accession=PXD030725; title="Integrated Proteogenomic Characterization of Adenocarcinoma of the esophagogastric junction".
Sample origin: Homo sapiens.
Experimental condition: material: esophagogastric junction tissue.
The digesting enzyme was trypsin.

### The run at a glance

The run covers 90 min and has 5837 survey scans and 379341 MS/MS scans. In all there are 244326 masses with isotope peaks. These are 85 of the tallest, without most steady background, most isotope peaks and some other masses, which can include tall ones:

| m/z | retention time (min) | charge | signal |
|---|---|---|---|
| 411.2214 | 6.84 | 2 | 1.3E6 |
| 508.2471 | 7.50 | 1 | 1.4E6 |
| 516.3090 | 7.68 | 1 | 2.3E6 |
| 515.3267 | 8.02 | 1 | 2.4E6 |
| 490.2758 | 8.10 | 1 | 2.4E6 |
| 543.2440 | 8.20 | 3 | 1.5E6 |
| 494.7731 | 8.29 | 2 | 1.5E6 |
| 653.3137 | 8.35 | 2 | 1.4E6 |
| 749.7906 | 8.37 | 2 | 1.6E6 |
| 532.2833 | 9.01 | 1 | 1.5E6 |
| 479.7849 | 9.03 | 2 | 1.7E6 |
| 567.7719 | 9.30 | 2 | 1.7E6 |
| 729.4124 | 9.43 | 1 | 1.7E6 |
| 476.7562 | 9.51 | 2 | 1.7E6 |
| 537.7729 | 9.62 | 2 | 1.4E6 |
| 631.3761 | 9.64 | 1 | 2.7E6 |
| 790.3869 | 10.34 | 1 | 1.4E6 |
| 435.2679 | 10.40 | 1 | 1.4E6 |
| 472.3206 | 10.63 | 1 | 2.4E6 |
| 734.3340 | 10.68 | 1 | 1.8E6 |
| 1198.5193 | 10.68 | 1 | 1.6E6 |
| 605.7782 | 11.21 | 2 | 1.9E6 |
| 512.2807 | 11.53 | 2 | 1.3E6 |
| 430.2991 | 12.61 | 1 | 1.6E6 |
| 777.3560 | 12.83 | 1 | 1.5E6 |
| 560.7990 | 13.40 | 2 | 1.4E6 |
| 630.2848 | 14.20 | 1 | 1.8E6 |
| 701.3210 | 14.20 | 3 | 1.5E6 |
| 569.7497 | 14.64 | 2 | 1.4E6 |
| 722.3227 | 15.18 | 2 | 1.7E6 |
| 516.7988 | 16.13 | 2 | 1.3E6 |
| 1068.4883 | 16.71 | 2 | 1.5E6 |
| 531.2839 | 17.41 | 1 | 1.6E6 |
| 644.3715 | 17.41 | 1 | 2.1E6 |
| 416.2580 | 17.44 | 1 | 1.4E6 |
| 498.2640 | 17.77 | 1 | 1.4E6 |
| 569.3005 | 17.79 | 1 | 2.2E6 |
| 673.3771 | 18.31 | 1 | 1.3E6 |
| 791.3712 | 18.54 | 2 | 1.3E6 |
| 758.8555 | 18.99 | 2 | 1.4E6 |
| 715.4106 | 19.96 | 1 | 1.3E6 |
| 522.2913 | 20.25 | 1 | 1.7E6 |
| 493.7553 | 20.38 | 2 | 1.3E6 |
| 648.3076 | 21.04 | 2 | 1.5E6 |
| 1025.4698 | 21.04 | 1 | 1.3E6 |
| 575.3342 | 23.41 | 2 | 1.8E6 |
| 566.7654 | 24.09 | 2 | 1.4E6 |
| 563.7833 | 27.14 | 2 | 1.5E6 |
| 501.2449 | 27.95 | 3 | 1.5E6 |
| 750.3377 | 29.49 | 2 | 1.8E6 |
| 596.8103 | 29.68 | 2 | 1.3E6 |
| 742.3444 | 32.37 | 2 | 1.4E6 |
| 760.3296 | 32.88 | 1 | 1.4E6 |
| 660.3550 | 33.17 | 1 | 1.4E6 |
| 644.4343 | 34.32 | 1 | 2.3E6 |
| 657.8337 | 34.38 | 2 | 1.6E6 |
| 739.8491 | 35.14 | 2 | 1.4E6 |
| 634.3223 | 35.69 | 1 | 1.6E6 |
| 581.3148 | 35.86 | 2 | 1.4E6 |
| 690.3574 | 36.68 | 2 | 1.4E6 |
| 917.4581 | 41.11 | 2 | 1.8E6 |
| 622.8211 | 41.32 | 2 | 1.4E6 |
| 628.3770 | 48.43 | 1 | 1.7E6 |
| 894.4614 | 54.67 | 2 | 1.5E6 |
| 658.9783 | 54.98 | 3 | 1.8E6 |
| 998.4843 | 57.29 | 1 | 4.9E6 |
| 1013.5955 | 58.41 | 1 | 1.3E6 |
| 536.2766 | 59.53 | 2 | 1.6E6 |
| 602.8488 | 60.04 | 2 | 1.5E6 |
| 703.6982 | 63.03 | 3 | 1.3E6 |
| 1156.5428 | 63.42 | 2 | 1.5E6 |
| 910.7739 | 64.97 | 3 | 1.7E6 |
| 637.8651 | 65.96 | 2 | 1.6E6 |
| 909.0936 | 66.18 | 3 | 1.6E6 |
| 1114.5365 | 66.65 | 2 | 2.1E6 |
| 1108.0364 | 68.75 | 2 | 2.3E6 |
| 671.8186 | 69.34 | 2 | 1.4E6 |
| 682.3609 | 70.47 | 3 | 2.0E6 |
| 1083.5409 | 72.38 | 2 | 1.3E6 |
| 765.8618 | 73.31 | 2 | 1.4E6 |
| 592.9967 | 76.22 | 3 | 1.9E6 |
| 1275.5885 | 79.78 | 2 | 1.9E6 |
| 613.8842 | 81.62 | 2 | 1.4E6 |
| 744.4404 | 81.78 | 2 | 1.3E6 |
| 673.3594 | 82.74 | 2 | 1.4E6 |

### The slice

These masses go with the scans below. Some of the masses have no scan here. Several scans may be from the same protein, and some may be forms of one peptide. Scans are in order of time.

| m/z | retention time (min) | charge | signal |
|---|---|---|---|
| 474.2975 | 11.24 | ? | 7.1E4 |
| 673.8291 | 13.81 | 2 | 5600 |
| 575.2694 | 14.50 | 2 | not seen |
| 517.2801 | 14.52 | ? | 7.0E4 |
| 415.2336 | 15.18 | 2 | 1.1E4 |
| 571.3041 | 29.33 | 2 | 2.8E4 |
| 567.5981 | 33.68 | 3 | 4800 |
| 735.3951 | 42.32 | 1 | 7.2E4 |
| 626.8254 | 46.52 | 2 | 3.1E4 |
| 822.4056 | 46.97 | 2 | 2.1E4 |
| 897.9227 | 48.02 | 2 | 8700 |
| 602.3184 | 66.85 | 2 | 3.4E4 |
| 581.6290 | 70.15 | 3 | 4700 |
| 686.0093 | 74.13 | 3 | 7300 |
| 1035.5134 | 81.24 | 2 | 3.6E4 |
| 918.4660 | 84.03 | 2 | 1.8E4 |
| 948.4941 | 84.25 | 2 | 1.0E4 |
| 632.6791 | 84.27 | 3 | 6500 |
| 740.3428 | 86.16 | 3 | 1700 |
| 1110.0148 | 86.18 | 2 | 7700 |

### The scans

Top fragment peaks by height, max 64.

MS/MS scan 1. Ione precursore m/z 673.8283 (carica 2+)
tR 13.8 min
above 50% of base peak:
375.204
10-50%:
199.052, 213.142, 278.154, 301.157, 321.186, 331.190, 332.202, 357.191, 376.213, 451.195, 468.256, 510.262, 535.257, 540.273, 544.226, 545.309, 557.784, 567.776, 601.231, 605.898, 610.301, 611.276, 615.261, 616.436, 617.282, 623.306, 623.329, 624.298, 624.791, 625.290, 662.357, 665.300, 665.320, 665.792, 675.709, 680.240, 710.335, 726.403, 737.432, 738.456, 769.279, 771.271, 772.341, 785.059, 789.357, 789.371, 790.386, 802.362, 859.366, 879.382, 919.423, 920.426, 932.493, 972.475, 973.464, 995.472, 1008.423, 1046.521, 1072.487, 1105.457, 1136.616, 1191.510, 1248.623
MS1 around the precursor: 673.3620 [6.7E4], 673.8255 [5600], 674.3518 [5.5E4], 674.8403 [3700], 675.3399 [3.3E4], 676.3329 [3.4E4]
Top hit: VNSKEEN(deam)GIPMK
Estimated probability: 98%
Source protein: Inorganic pyrophosphatase 2, mitochondrial (PPA2, Q9H2U2)
Marked peaks:
y2: 278.154
y3-H2O: 357.191
y3: 375.204
y8-NH3(2+): 451.195
b10(2+): 535.257
b5-H2O: 540.273
y5: 545.309
y11(2+): 624.298
parent-NH3(2+): 665.320
y7-NH3: 772.341
y7: 789.371
b7: 802.362
b8: 859.366
b9: 972.475
y9: 1046.521

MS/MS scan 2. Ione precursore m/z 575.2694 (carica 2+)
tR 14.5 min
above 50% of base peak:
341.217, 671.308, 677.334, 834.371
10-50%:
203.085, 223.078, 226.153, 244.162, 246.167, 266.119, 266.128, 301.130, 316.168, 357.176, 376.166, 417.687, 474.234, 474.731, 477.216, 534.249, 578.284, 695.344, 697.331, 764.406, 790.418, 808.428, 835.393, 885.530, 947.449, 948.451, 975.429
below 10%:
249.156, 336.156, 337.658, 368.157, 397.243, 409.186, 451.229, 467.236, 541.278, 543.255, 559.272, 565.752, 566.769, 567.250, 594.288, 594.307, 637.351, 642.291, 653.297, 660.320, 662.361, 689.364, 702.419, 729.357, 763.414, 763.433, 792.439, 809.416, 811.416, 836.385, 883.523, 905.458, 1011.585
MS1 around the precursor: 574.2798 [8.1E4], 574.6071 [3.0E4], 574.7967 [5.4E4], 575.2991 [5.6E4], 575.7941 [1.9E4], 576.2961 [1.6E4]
Top hit: MALYHTEER
Estimated probability: 99%
Source protein: Inorganic pyrophosphatase 2, mitochondrial (PPA2, Q9H2U2)
Marked peaks:
b2: 203.085
b3: 316.168
y5(2+): 336.156
internal HTE: 368.157
y6(2+): 417.687
y7(2+): 474.234
y4: 534.249
parent-NH3(2+): 566.769
y5-H2O: 653.297
y5: 671.308
y6: 834.371
y7: 947.449
y7 M+1: 948.451
b8: 975.429

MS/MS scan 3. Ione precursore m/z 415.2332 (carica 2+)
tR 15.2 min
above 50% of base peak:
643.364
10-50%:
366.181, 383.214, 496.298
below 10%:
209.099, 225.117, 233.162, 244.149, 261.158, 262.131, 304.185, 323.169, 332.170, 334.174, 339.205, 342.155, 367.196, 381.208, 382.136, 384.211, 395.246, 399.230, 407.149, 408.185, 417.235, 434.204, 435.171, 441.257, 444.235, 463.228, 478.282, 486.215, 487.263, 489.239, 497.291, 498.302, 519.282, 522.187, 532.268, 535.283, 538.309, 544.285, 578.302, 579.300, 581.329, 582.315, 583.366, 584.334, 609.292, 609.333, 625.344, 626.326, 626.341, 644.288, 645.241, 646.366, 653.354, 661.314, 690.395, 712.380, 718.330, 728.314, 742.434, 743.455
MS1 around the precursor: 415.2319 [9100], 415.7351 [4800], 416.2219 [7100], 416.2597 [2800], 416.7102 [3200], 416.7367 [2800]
Top hit: SVFLHAR
Estimated probability: 98%
Source protein: Complement component C8 beta chain (C8B, P07358)
Marked peaks:
internal FL-CO: 233.162
internal FL: 261.158
b3: 334.174
y3: 383.214
y4: 496.298
y5-NH3: 626.341
y5: 643.364
y6: 742.434

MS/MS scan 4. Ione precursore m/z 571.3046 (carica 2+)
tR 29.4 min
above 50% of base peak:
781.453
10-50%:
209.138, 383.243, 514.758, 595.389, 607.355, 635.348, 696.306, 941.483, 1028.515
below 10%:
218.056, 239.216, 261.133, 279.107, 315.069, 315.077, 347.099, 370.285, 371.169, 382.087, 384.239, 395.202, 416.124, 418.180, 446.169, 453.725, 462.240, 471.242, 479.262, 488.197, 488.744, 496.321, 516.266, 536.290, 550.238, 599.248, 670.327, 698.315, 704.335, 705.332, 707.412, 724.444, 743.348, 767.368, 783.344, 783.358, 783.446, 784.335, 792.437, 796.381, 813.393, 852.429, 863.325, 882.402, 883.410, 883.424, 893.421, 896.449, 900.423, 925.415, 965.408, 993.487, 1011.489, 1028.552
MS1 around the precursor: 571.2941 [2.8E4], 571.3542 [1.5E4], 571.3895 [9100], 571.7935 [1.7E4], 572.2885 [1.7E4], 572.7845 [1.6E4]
Top hit: LSC(cam)GEVIHVK
Estimated probability: 99%
Source protein: Inorganic pyrophosphatase 2, mitochondrial (PPA2, Q9H2U2)
Marked peaks:
internal C(cam)GE: 347.099
y3: 383.243
b4: 418.180
internal C(cam)GEV: 446.169
y8-H2O(2+): 462.240
y8(2+): 471.242
internal EVIH: 479.262
y4: 496.321
y9(2+): 514.758
y5: 595.389
y6-NH3: 707.412
y6: 724.444
y7: 781.453
y8: 941.483
y9-NH3: 1011.489
y9: 1028.515

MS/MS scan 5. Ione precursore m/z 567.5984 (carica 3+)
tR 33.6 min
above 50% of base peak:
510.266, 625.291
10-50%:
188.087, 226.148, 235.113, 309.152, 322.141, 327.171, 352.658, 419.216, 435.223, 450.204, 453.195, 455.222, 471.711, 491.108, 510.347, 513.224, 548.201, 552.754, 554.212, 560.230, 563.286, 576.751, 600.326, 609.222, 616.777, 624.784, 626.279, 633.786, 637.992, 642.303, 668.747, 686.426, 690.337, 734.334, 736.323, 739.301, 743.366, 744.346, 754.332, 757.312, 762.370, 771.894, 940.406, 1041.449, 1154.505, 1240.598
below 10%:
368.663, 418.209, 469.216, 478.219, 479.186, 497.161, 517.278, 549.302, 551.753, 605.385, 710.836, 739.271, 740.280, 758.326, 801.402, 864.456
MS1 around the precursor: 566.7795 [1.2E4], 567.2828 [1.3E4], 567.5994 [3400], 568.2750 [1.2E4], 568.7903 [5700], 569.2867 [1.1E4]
Top hit: YGTLPQTWEDPHEK
Estimated probability: 99%
Source protein: Inorganic pyrophosphatase 2, mitochondrial (PPA2, Q9H2U2)
Marked peaks:
b3: 322.141
y6-H2O(2+): 368.663
b4: 435.223
internal EDPH: 479.186
y4: 510.266
y9-NH3(2+): 576.751
y10-H2O(2+): 624.784
y5: 625.291
y10(2+): 633.786
y11(2+): 690.337
y6-H2O: 736.323
b7-H2O: 743.366
b7-NH3: 744.346
y6: 754.332
internal PQTWED: 757.312
y7: 940.406
y8: 1041.449

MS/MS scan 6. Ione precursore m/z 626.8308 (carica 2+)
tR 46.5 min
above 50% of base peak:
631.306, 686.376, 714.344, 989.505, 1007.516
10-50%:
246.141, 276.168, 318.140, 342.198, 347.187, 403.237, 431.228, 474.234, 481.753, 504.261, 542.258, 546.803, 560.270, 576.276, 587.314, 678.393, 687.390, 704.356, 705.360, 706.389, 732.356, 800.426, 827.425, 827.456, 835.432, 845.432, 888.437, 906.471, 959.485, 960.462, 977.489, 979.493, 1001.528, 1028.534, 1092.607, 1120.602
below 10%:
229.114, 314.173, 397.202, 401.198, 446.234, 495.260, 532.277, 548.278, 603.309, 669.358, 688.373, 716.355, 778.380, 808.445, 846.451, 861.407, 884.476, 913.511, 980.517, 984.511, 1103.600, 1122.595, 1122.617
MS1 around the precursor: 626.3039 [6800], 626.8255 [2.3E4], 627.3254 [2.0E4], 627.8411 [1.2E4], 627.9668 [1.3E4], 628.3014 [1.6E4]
Top hit: FKPGYLEATLN
Estimated probability: 99%
Source protein: Inorganic pyrophosphatase 2, mitochondrial (PPA2, Q9H2U2)
Marked peaks:
y2-NH3: 229.114
y2: 246.141
b2: 276.168
y3: 347.187
y4-NH3: 401.198
internal PGYL: 431.228
internal KPGY: 446.234
b9-H2O(2+): 495.260
b9(2+): 504.261
internal PGYLE: 560.270
b5-NH3: 576.276
internal PGYLEA: 631.306
a6: 678.393
b6-H2O: 688.373
b6: 706.389
b7: 835.432
b8: 906.471
y9-H2O: 959.485
y9-NH3: 960.462
y9: 977.489
b9-H2O: 989.505
b9: 1007.516
a10: 1092.607
b10: 1120.602

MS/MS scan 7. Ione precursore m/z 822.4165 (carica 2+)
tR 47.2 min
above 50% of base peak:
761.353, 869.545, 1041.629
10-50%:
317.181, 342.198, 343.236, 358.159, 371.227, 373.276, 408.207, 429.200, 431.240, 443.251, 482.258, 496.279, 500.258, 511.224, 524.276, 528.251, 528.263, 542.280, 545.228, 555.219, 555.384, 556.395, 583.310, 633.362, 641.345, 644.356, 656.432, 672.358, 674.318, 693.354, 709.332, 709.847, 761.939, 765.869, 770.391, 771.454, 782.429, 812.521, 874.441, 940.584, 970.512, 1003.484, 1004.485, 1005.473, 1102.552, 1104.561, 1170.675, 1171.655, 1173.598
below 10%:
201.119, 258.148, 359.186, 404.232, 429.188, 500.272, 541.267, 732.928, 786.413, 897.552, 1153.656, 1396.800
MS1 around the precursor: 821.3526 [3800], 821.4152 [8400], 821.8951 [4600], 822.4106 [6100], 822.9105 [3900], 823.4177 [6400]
Top hit: ILDEAVELSQDHFK
Estimated probability: 99%
Source protein: Son of sevenless homolog 2 (SOS2, Q07890)
Marked peaks:
b3: 342.198
internal LDE: 358.159
internal LDEA: 429.200
y3: 431.240
b5-H2O: 524.276
y4-H2O: 528.251
b5: 542.280
b6: 641.345
y5: 674.318
y12(2+): 709.332
y6: 761.353
y13(2+): 765.869
b7: 770.391
y7: 874.441
b9: 970.512
y8: 1003.484
y8 M+1: 1004.485
y9: 1102.552
y10: 1173.598

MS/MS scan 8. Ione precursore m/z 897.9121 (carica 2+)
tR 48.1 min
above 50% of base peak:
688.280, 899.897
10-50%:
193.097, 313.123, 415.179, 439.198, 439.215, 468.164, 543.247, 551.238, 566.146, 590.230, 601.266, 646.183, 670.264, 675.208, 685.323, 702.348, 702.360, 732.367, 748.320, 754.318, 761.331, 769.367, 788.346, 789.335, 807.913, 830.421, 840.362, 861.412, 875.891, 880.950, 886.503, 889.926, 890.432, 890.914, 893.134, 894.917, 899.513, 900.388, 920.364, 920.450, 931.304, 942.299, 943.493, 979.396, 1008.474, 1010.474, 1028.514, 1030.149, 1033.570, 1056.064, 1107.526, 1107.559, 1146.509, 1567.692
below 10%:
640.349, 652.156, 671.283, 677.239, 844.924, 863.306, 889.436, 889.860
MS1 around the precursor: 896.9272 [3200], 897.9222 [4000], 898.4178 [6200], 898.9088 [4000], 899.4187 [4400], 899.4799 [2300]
Top hit: DSEENIVFEDNLQSR
Estimated probability: 90%
Source protein: Son of sevenless homolog 2 (SOS2, Q07890)
Marked peaks:
b6-H2O: 670.264
b6: 688.280
y6: 732.367
y7: 861.412
y8: 1008.474
y9: 1107.559

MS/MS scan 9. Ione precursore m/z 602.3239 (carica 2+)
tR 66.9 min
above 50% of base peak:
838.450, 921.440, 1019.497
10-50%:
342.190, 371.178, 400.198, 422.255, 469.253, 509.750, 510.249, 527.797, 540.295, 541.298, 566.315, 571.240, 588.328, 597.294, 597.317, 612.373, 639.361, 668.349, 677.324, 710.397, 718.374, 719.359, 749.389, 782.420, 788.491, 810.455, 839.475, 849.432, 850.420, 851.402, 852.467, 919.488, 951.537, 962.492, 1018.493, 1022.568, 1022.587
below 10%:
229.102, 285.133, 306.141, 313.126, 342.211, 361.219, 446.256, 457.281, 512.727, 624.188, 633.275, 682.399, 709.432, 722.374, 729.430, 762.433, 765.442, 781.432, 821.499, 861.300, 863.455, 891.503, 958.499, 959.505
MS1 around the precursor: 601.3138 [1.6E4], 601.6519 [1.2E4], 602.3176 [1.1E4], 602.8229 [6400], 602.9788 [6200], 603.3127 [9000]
Top hit: GLALFHAQLAY
Estimated probability: 99%
Source protein: Serine/threonine-protein phosphatase 2A 56 kDa regulatory subunit alpha isoform (PPP2R5A, Q15172)
Marked peaks:
internal ALFH: 469.253
b6: 639.361
a7: 682.399
b7: 710.397
a8: 810.455
b8: 838.450
y7: 849.432
b9: 951.537
y8: 962.492
b10: 1022.587

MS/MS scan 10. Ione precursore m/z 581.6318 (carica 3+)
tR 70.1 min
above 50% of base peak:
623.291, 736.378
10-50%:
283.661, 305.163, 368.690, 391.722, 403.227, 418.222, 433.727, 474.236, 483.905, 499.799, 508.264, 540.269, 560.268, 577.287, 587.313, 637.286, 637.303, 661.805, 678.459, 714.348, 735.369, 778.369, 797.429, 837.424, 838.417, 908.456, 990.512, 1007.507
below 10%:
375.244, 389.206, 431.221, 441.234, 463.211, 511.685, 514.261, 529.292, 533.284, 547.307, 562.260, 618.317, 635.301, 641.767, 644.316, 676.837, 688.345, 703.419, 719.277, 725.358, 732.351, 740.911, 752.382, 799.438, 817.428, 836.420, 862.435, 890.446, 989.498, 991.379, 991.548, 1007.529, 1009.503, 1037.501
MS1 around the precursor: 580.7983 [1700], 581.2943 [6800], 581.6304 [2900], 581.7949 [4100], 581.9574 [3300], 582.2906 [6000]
Against scan 6, this peptide measures about 490.23 Da heavier. Shared peaks include scan 6's b9. Shifted by that mass: scan 6's y2 to 736.378 (y5 here), y3 to 837.424 (y6 here).
Top hit: FKPGYLEATLN(deam)WFR
Estimated probability: 90%
Source protein: Inorganic pyrophosphatase 2, mitochondrial (PPA2, Q9H2U2)
Marked peaks:
y2-NH3: 305.163
y5(2+): 368.690
b7(2+): 418.222
y3: 508.264
internal PGYLE: 560.268
internal LN(deam)WF: 562.260
b11(2+): 618.317
y4: 623.291
y11-H2O(2+): 676.837
y12-H2O(2+): 725.358
y5: 736.378
b7-H2O: 817.428
y6: 837.424
y7-H2O: 890.446
y7: 908.456
b9-H2O: 989.498
b9: 1007.529
y8: 1037.501

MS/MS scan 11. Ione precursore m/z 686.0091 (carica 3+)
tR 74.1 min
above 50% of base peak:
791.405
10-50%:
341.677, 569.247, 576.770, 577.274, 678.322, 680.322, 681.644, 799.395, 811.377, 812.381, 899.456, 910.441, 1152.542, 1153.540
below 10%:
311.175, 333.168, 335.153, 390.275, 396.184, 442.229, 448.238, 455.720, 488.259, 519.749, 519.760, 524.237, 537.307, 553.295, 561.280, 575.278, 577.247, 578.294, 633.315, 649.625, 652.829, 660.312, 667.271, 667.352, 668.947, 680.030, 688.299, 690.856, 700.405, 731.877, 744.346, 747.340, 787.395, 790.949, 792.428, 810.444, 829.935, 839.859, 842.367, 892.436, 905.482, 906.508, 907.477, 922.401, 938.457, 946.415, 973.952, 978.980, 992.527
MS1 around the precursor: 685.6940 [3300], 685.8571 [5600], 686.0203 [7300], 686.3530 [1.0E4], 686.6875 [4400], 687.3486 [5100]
Top hit: TGC(cam)HLLEVQNIITELC(cam)R
Estimated probability: 99%
Source protein: Rapamycin-insensitive companion of mTOR (RICTOR, Q6R327)
Marked peaks:
y2: 335.153
b6(2+): 341.677
y3: 448.238
b8(2+): 455.720
b9(2+): 519.760
b5: 569.247
b10(2+): 576.770
y4: 577.274
b11(2+): 633.315
y5-H2O: 660.312
y5: 678.322
b13-NH3(2+): 731.877
y6: 791.405
y13-NH3(2+): 792.428
b7: 811.377
b8-H2O: 892.436
b8: 910.441
b10: 1152.542
b10 M+1: 1153.540

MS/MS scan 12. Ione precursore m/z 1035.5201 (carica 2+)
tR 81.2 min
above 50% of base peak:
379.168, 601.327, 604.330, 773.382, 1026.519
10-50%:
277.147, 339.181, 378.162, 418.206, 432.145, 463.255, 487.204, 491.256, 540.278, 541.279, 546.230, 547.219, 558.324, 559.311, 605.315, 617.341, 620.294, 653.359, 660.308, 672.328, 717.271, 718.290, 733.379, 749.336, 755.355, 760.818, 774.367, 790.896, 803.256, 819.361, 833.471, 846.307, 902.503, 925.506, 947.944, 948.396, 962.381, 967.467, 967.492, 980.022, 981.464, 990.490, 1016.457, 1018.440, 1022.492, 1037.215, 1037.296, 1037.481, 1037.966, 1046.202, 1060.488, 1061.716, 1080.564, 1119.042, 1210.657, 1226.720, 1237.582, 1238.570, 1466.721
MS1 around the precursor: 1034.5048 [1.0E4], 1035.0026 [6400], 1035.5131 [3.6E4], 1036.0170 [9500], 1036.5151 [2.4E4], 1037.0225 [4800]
Top hit: YVDLIEEQLNEALTTYR
Estimated probability: 99%
Source protein: Rapamycin-insensitive companion of mTOR (RICTOR, Q6R327)
Marked peaks:
b3: 378.162
a4: 463.255
b4: 491.256
y4: 540.278
b5: 604.330
y5: 653.359
b6: 733.379
y8: 967.492
b8: 990.490
parent-H2O(2+): 1026.519
y9: 1080.564
y12: 1466.721

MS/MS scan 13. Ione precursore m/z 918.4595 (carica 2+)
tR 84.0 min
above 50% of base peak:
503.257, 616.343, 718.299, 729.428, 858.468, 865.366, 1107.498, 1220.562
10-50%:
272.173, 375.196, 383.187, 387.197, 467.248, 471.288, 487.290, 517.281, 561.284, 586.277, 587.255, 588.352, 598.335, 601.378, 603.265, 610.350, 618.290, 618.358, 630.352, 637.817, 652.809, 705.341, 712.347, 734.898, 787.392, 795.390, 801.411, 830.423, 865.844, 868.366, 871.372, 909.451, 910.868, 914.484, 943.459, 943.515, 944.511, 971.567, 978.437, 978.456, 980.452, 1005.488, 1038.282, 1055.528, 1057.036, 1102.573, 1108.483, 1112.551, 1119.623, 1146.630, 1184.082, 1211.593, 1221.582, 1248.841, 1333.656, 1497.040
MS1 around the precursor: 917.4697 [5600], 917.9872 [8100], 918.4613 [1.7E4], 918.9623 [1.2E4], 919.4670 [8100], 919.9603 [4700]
Top hit: FVQQLLELFDSEDPR
Estimated probability: 99%
Source protein: Serine/threonine-protein phosphatase 2A 56 kDa regulatory subunit alpha isoform (PPP2R5A, Q15172)
Marked peaks:
y2: 272.173
b3: 375.196
y3: 387.197
b4: 503.257
a5: 588.352
b5-H2O: 598.335
y5: 603.265
b5: 616.343
y6: 718.299
b6: 729.428
y13(2+): 795.390
b7: 858.468
y7: 865.366
parent-H2O(2+): 909.451
b8: 971.567
y8: 978.456
y9: 1107.498
y10: 1220.562
y11: 1333.656

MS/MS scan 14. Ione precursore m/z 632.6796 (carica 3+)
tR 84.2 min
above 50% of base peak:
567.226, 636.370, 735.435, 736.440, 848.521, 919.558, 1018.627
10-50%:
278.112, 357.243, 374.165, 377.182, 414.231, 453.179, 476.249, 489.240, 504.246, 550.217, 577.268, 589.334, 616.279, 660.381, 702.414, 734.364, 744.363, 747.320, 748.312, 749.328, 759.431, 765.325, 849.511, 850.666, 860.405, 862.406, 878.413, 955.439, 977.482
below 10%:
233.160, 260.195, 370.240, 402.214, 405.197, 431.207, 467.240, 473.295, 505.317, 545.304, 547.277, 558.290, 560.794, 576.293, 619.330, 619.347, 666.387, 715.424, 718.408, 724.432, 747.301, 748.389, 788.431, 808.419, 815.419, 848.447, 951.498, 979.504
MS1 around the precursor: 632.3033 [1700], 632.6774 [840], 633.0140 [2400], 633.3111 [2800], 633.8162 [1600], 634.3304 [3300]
Top hit: EHWNPTIVALVYNVLK
Estimated probability: 99%
Source protein: Serine/threonine-protein phosphatase 2A 56 kDa regulatory subunit alpha isoform (PPP2R5A, Q15172)
Marked peaks:
y2: 260.195
internal YN: 278.112
b6-H2O(2+): 374.165
internal VYN: 377.182
internal VYNV: 476.249
b8(2+): 489.240
b4: 567.226
y5-NH3: 619.347
y5: 636.370
y6-NH3: 718.408
y6: 735.435
b6-H2O: 747.320
b6: 765.325
y7: 848.521
b7-H2O: 860.405
b7: 878.413
y8: 919.558
b8: 977.482
y9: 1018.627

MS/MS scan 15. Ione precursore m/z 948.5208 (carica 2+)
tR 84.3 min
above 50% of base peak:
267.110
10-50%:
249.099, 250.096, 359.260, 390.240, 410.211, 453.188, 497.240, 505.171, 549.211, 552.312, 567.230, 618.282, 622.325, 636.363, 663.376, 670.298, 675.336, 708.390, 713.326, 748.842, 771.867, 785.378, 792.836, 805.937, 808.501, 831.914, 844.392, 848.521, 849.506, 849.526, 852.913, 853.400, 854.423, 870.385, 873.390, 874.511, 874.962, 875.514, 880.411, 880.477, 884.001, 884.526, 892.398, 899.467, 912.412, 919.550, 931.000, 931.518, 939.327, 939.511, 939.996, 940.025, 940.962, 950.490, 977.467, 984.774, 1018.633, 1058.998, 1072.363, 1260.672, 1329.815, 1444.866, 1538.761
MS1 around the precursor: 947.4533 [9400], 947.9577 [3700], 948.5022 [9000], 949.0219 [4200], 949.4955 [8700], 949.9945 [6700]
The same neutral mass as scan 14, at another charge and at about the same time. Shared peaks include scan 14's b4, b8, y5, y7, y8 and y9.
Top hit: EHWNPTIVALVYNVLK
Estimated probability: 99%
Source protein: Serine/threonine-protein phosphatase 2A 56 kDa regulatory subunit alpha isoform (PPP2R5A, Q15172)
Marked peaks:
b2-H2O: 249.099
b2: 267.110
y3: 359.260
b3: 453.188
b4-H2O: 549.211
b4: 567.230
b11-NH3(2+): 622.325
y5: 636.363
y7: 848.521
y7 M+1: 849.526
y15(2+): 884.001
y8: 919.550
parent-H2O(2+): 939.511
parent-NH3(2+): 939.996
b8: 977.467
y9: 1018.633
b11: 1260.672
y12: 1329.815

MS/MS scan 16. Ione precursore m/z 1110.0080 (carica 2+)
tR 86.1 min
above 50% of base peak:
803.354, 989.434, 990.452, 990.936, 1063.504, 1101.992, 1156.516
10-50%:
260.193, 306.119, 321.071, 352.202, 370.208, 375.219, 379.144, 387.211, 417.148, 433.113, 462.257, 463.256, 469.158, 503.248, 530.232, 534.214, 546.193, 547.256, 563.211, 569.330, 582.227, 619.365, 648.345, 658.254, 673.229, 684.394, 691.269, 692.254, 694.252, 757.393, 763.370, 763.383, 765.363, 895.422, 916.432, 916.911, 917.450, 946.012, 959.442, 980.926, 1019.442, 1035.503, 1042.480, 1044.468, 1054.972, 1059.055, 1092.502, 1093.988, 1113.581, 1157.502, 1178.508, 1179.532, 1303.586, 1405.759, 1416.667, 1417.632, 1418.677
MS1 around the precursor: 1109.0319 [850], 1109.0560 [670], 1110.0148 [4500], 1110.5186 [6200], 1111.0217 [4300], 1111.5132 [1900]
Top hit: LQQC(cam)C(cam)ILFDFMDSVSDLK
Estimated probability: 99%
Source protein: Serine/threonine-protein phosphatase 2A 56 kDa regulatory subunit alpha isoform (PPP2R5A, Q15172)
Marked peaks:
y2: 260.193
b3-H2O: 352.202
b3: 370.208
y3: 375.219
y4: 462.257
b4: 530.232
y6: 648.345
y7: 763.383
b6: 803.354
b7: 916.432
y15-NH3(2+): 916.911
y16-NH3(2+): 980.926
y16(2+): 989.434
a8: 1035.503
y17-H2O(2+): 1044.468
b8: 1063.504
y10: 1156.516
y11: 1303.586
y12: 1416.667

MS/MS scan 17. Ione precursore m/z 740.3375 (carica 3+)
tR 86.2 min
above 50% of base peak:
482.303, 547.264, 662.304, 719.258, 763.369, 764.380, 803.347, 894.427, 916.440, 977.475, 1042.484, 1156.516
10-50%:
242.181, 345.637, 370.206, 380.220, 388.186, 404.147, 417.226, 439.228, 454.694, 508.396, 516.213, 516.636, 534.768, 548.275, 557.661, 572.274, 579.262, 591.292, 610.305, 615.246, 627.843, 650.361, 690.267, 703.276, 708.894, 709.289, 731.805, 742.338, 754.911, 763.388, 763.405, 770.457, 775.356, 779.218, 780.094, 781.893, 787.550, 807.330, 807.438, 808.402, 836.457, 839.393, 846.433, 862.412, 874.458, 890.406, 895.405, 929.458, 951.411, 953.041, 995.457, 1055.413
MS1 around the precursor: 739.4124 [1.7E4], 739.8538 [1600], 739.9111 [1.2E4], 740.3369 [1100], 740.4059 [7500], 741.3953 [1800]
Same neutral mass as scan 16, in a different charge state and at about the same time. Shared peaks include scan 16's b3, b6, b7, y7 and y10.
Top hit: LQQC(cam)C(cam)ILFDFMDSVSDLK
Estimated probability: 90%
Source protein: Serine/threonine-protein phosphatase 2A 56 kDa regulatory subunit alpha isoform (PPP2R5A, Q15172)
Marked peaks:
b3: 370.206
b5: 690.267
y7: 763.388
a6: 775.356
b6: 803.347
y8: 894.427
b7: 916.440
y10: 1156.516

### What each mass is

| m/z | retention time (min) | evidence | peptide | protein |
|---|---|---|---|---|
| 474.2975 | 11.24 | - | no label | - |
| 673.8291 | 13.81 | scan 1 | VNSKEEN(deam)GIPMK | PPA2 |
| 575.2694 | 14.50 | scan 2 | MALYHTEER | PPA2 |
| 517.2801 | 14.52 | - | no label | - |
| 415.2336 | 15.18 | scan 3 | SVFLHAR | C8B |
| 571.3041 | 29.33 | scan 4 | LSC(cam)GEVIHVK | PPA2 |
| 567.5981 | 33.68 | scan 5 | YGTLPQTWEDPHEK | PPA2 |
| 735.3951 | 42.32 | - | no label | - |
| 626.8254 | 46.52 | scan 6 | FKPGYLEATLN | PPA2 |
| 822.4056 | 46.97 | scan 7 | ILDEAVELSQDHFK | SOS2 |
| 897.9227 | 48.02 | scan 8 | DSEENIVFEDNLQSR | SOS2 |
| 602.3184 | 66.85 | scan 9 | GLALFHAQLAY | PPP2R5A |
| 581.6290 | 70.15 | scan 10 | FKPGYLEATLN(deam)WFR | PPA2 |
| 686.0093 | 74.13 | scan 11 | TGC(cam)HLLEVQNIITELC(cam)R | RICTOR |
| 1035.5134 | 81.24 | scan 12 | YVDLIEEQLNEALTTYR | RICTOR |
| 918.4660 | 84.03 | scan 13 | FVQQLLELFDSEDPR | PPP2R5A |
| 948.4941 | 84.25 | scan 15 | EHWNPTIVALVYNVLK | PPP2R5A |
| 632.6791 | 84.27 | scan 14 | EHWNPTIVALVYNVLK | PPP2R5A |
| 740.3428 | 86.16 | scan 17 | LQQC(cam)C(cam)ILFDFMDSVSDLK | PPP2R5A |
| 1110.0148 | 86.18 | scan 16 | LQQC(cam)C(cam)ILFDFMDSVSDLK | PPP2R5A |

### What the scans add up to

- Scans 1, 2, 4, 5, 6 and 10: 6 peptides of Inorganic pyrophosphatase 2, mitochondrial (PPA2, Q9H2U2). These scans cover residues 32-40, 70-81, 142-155, 178-187 and 226-239 of its 334 residues.
- Scans 7 and 8: 2 peptides of Son of sevenless homolog 2 (SOS2, Q07890). These scans cover residues 579-593 and 898-911 of its 1332 residues.
- Scans 9, 13, 14, 15, 16 and 17: 4 peptides of Serine/threonine-protein phosphatase 2A 56 kDa regulatory subunit alpha isoform (PPP2R5A, Q15172). These scans cover residues 75-92, 188-202, 284-294 and 405-420 of its 486 residues.
- Scans 11 and 12: 2 peptides of Rapamycin-insensitive companion of mTOR (RICTOR, Q6R327). These scans cover residues 839-855 and 891-907 of its 1708 residues.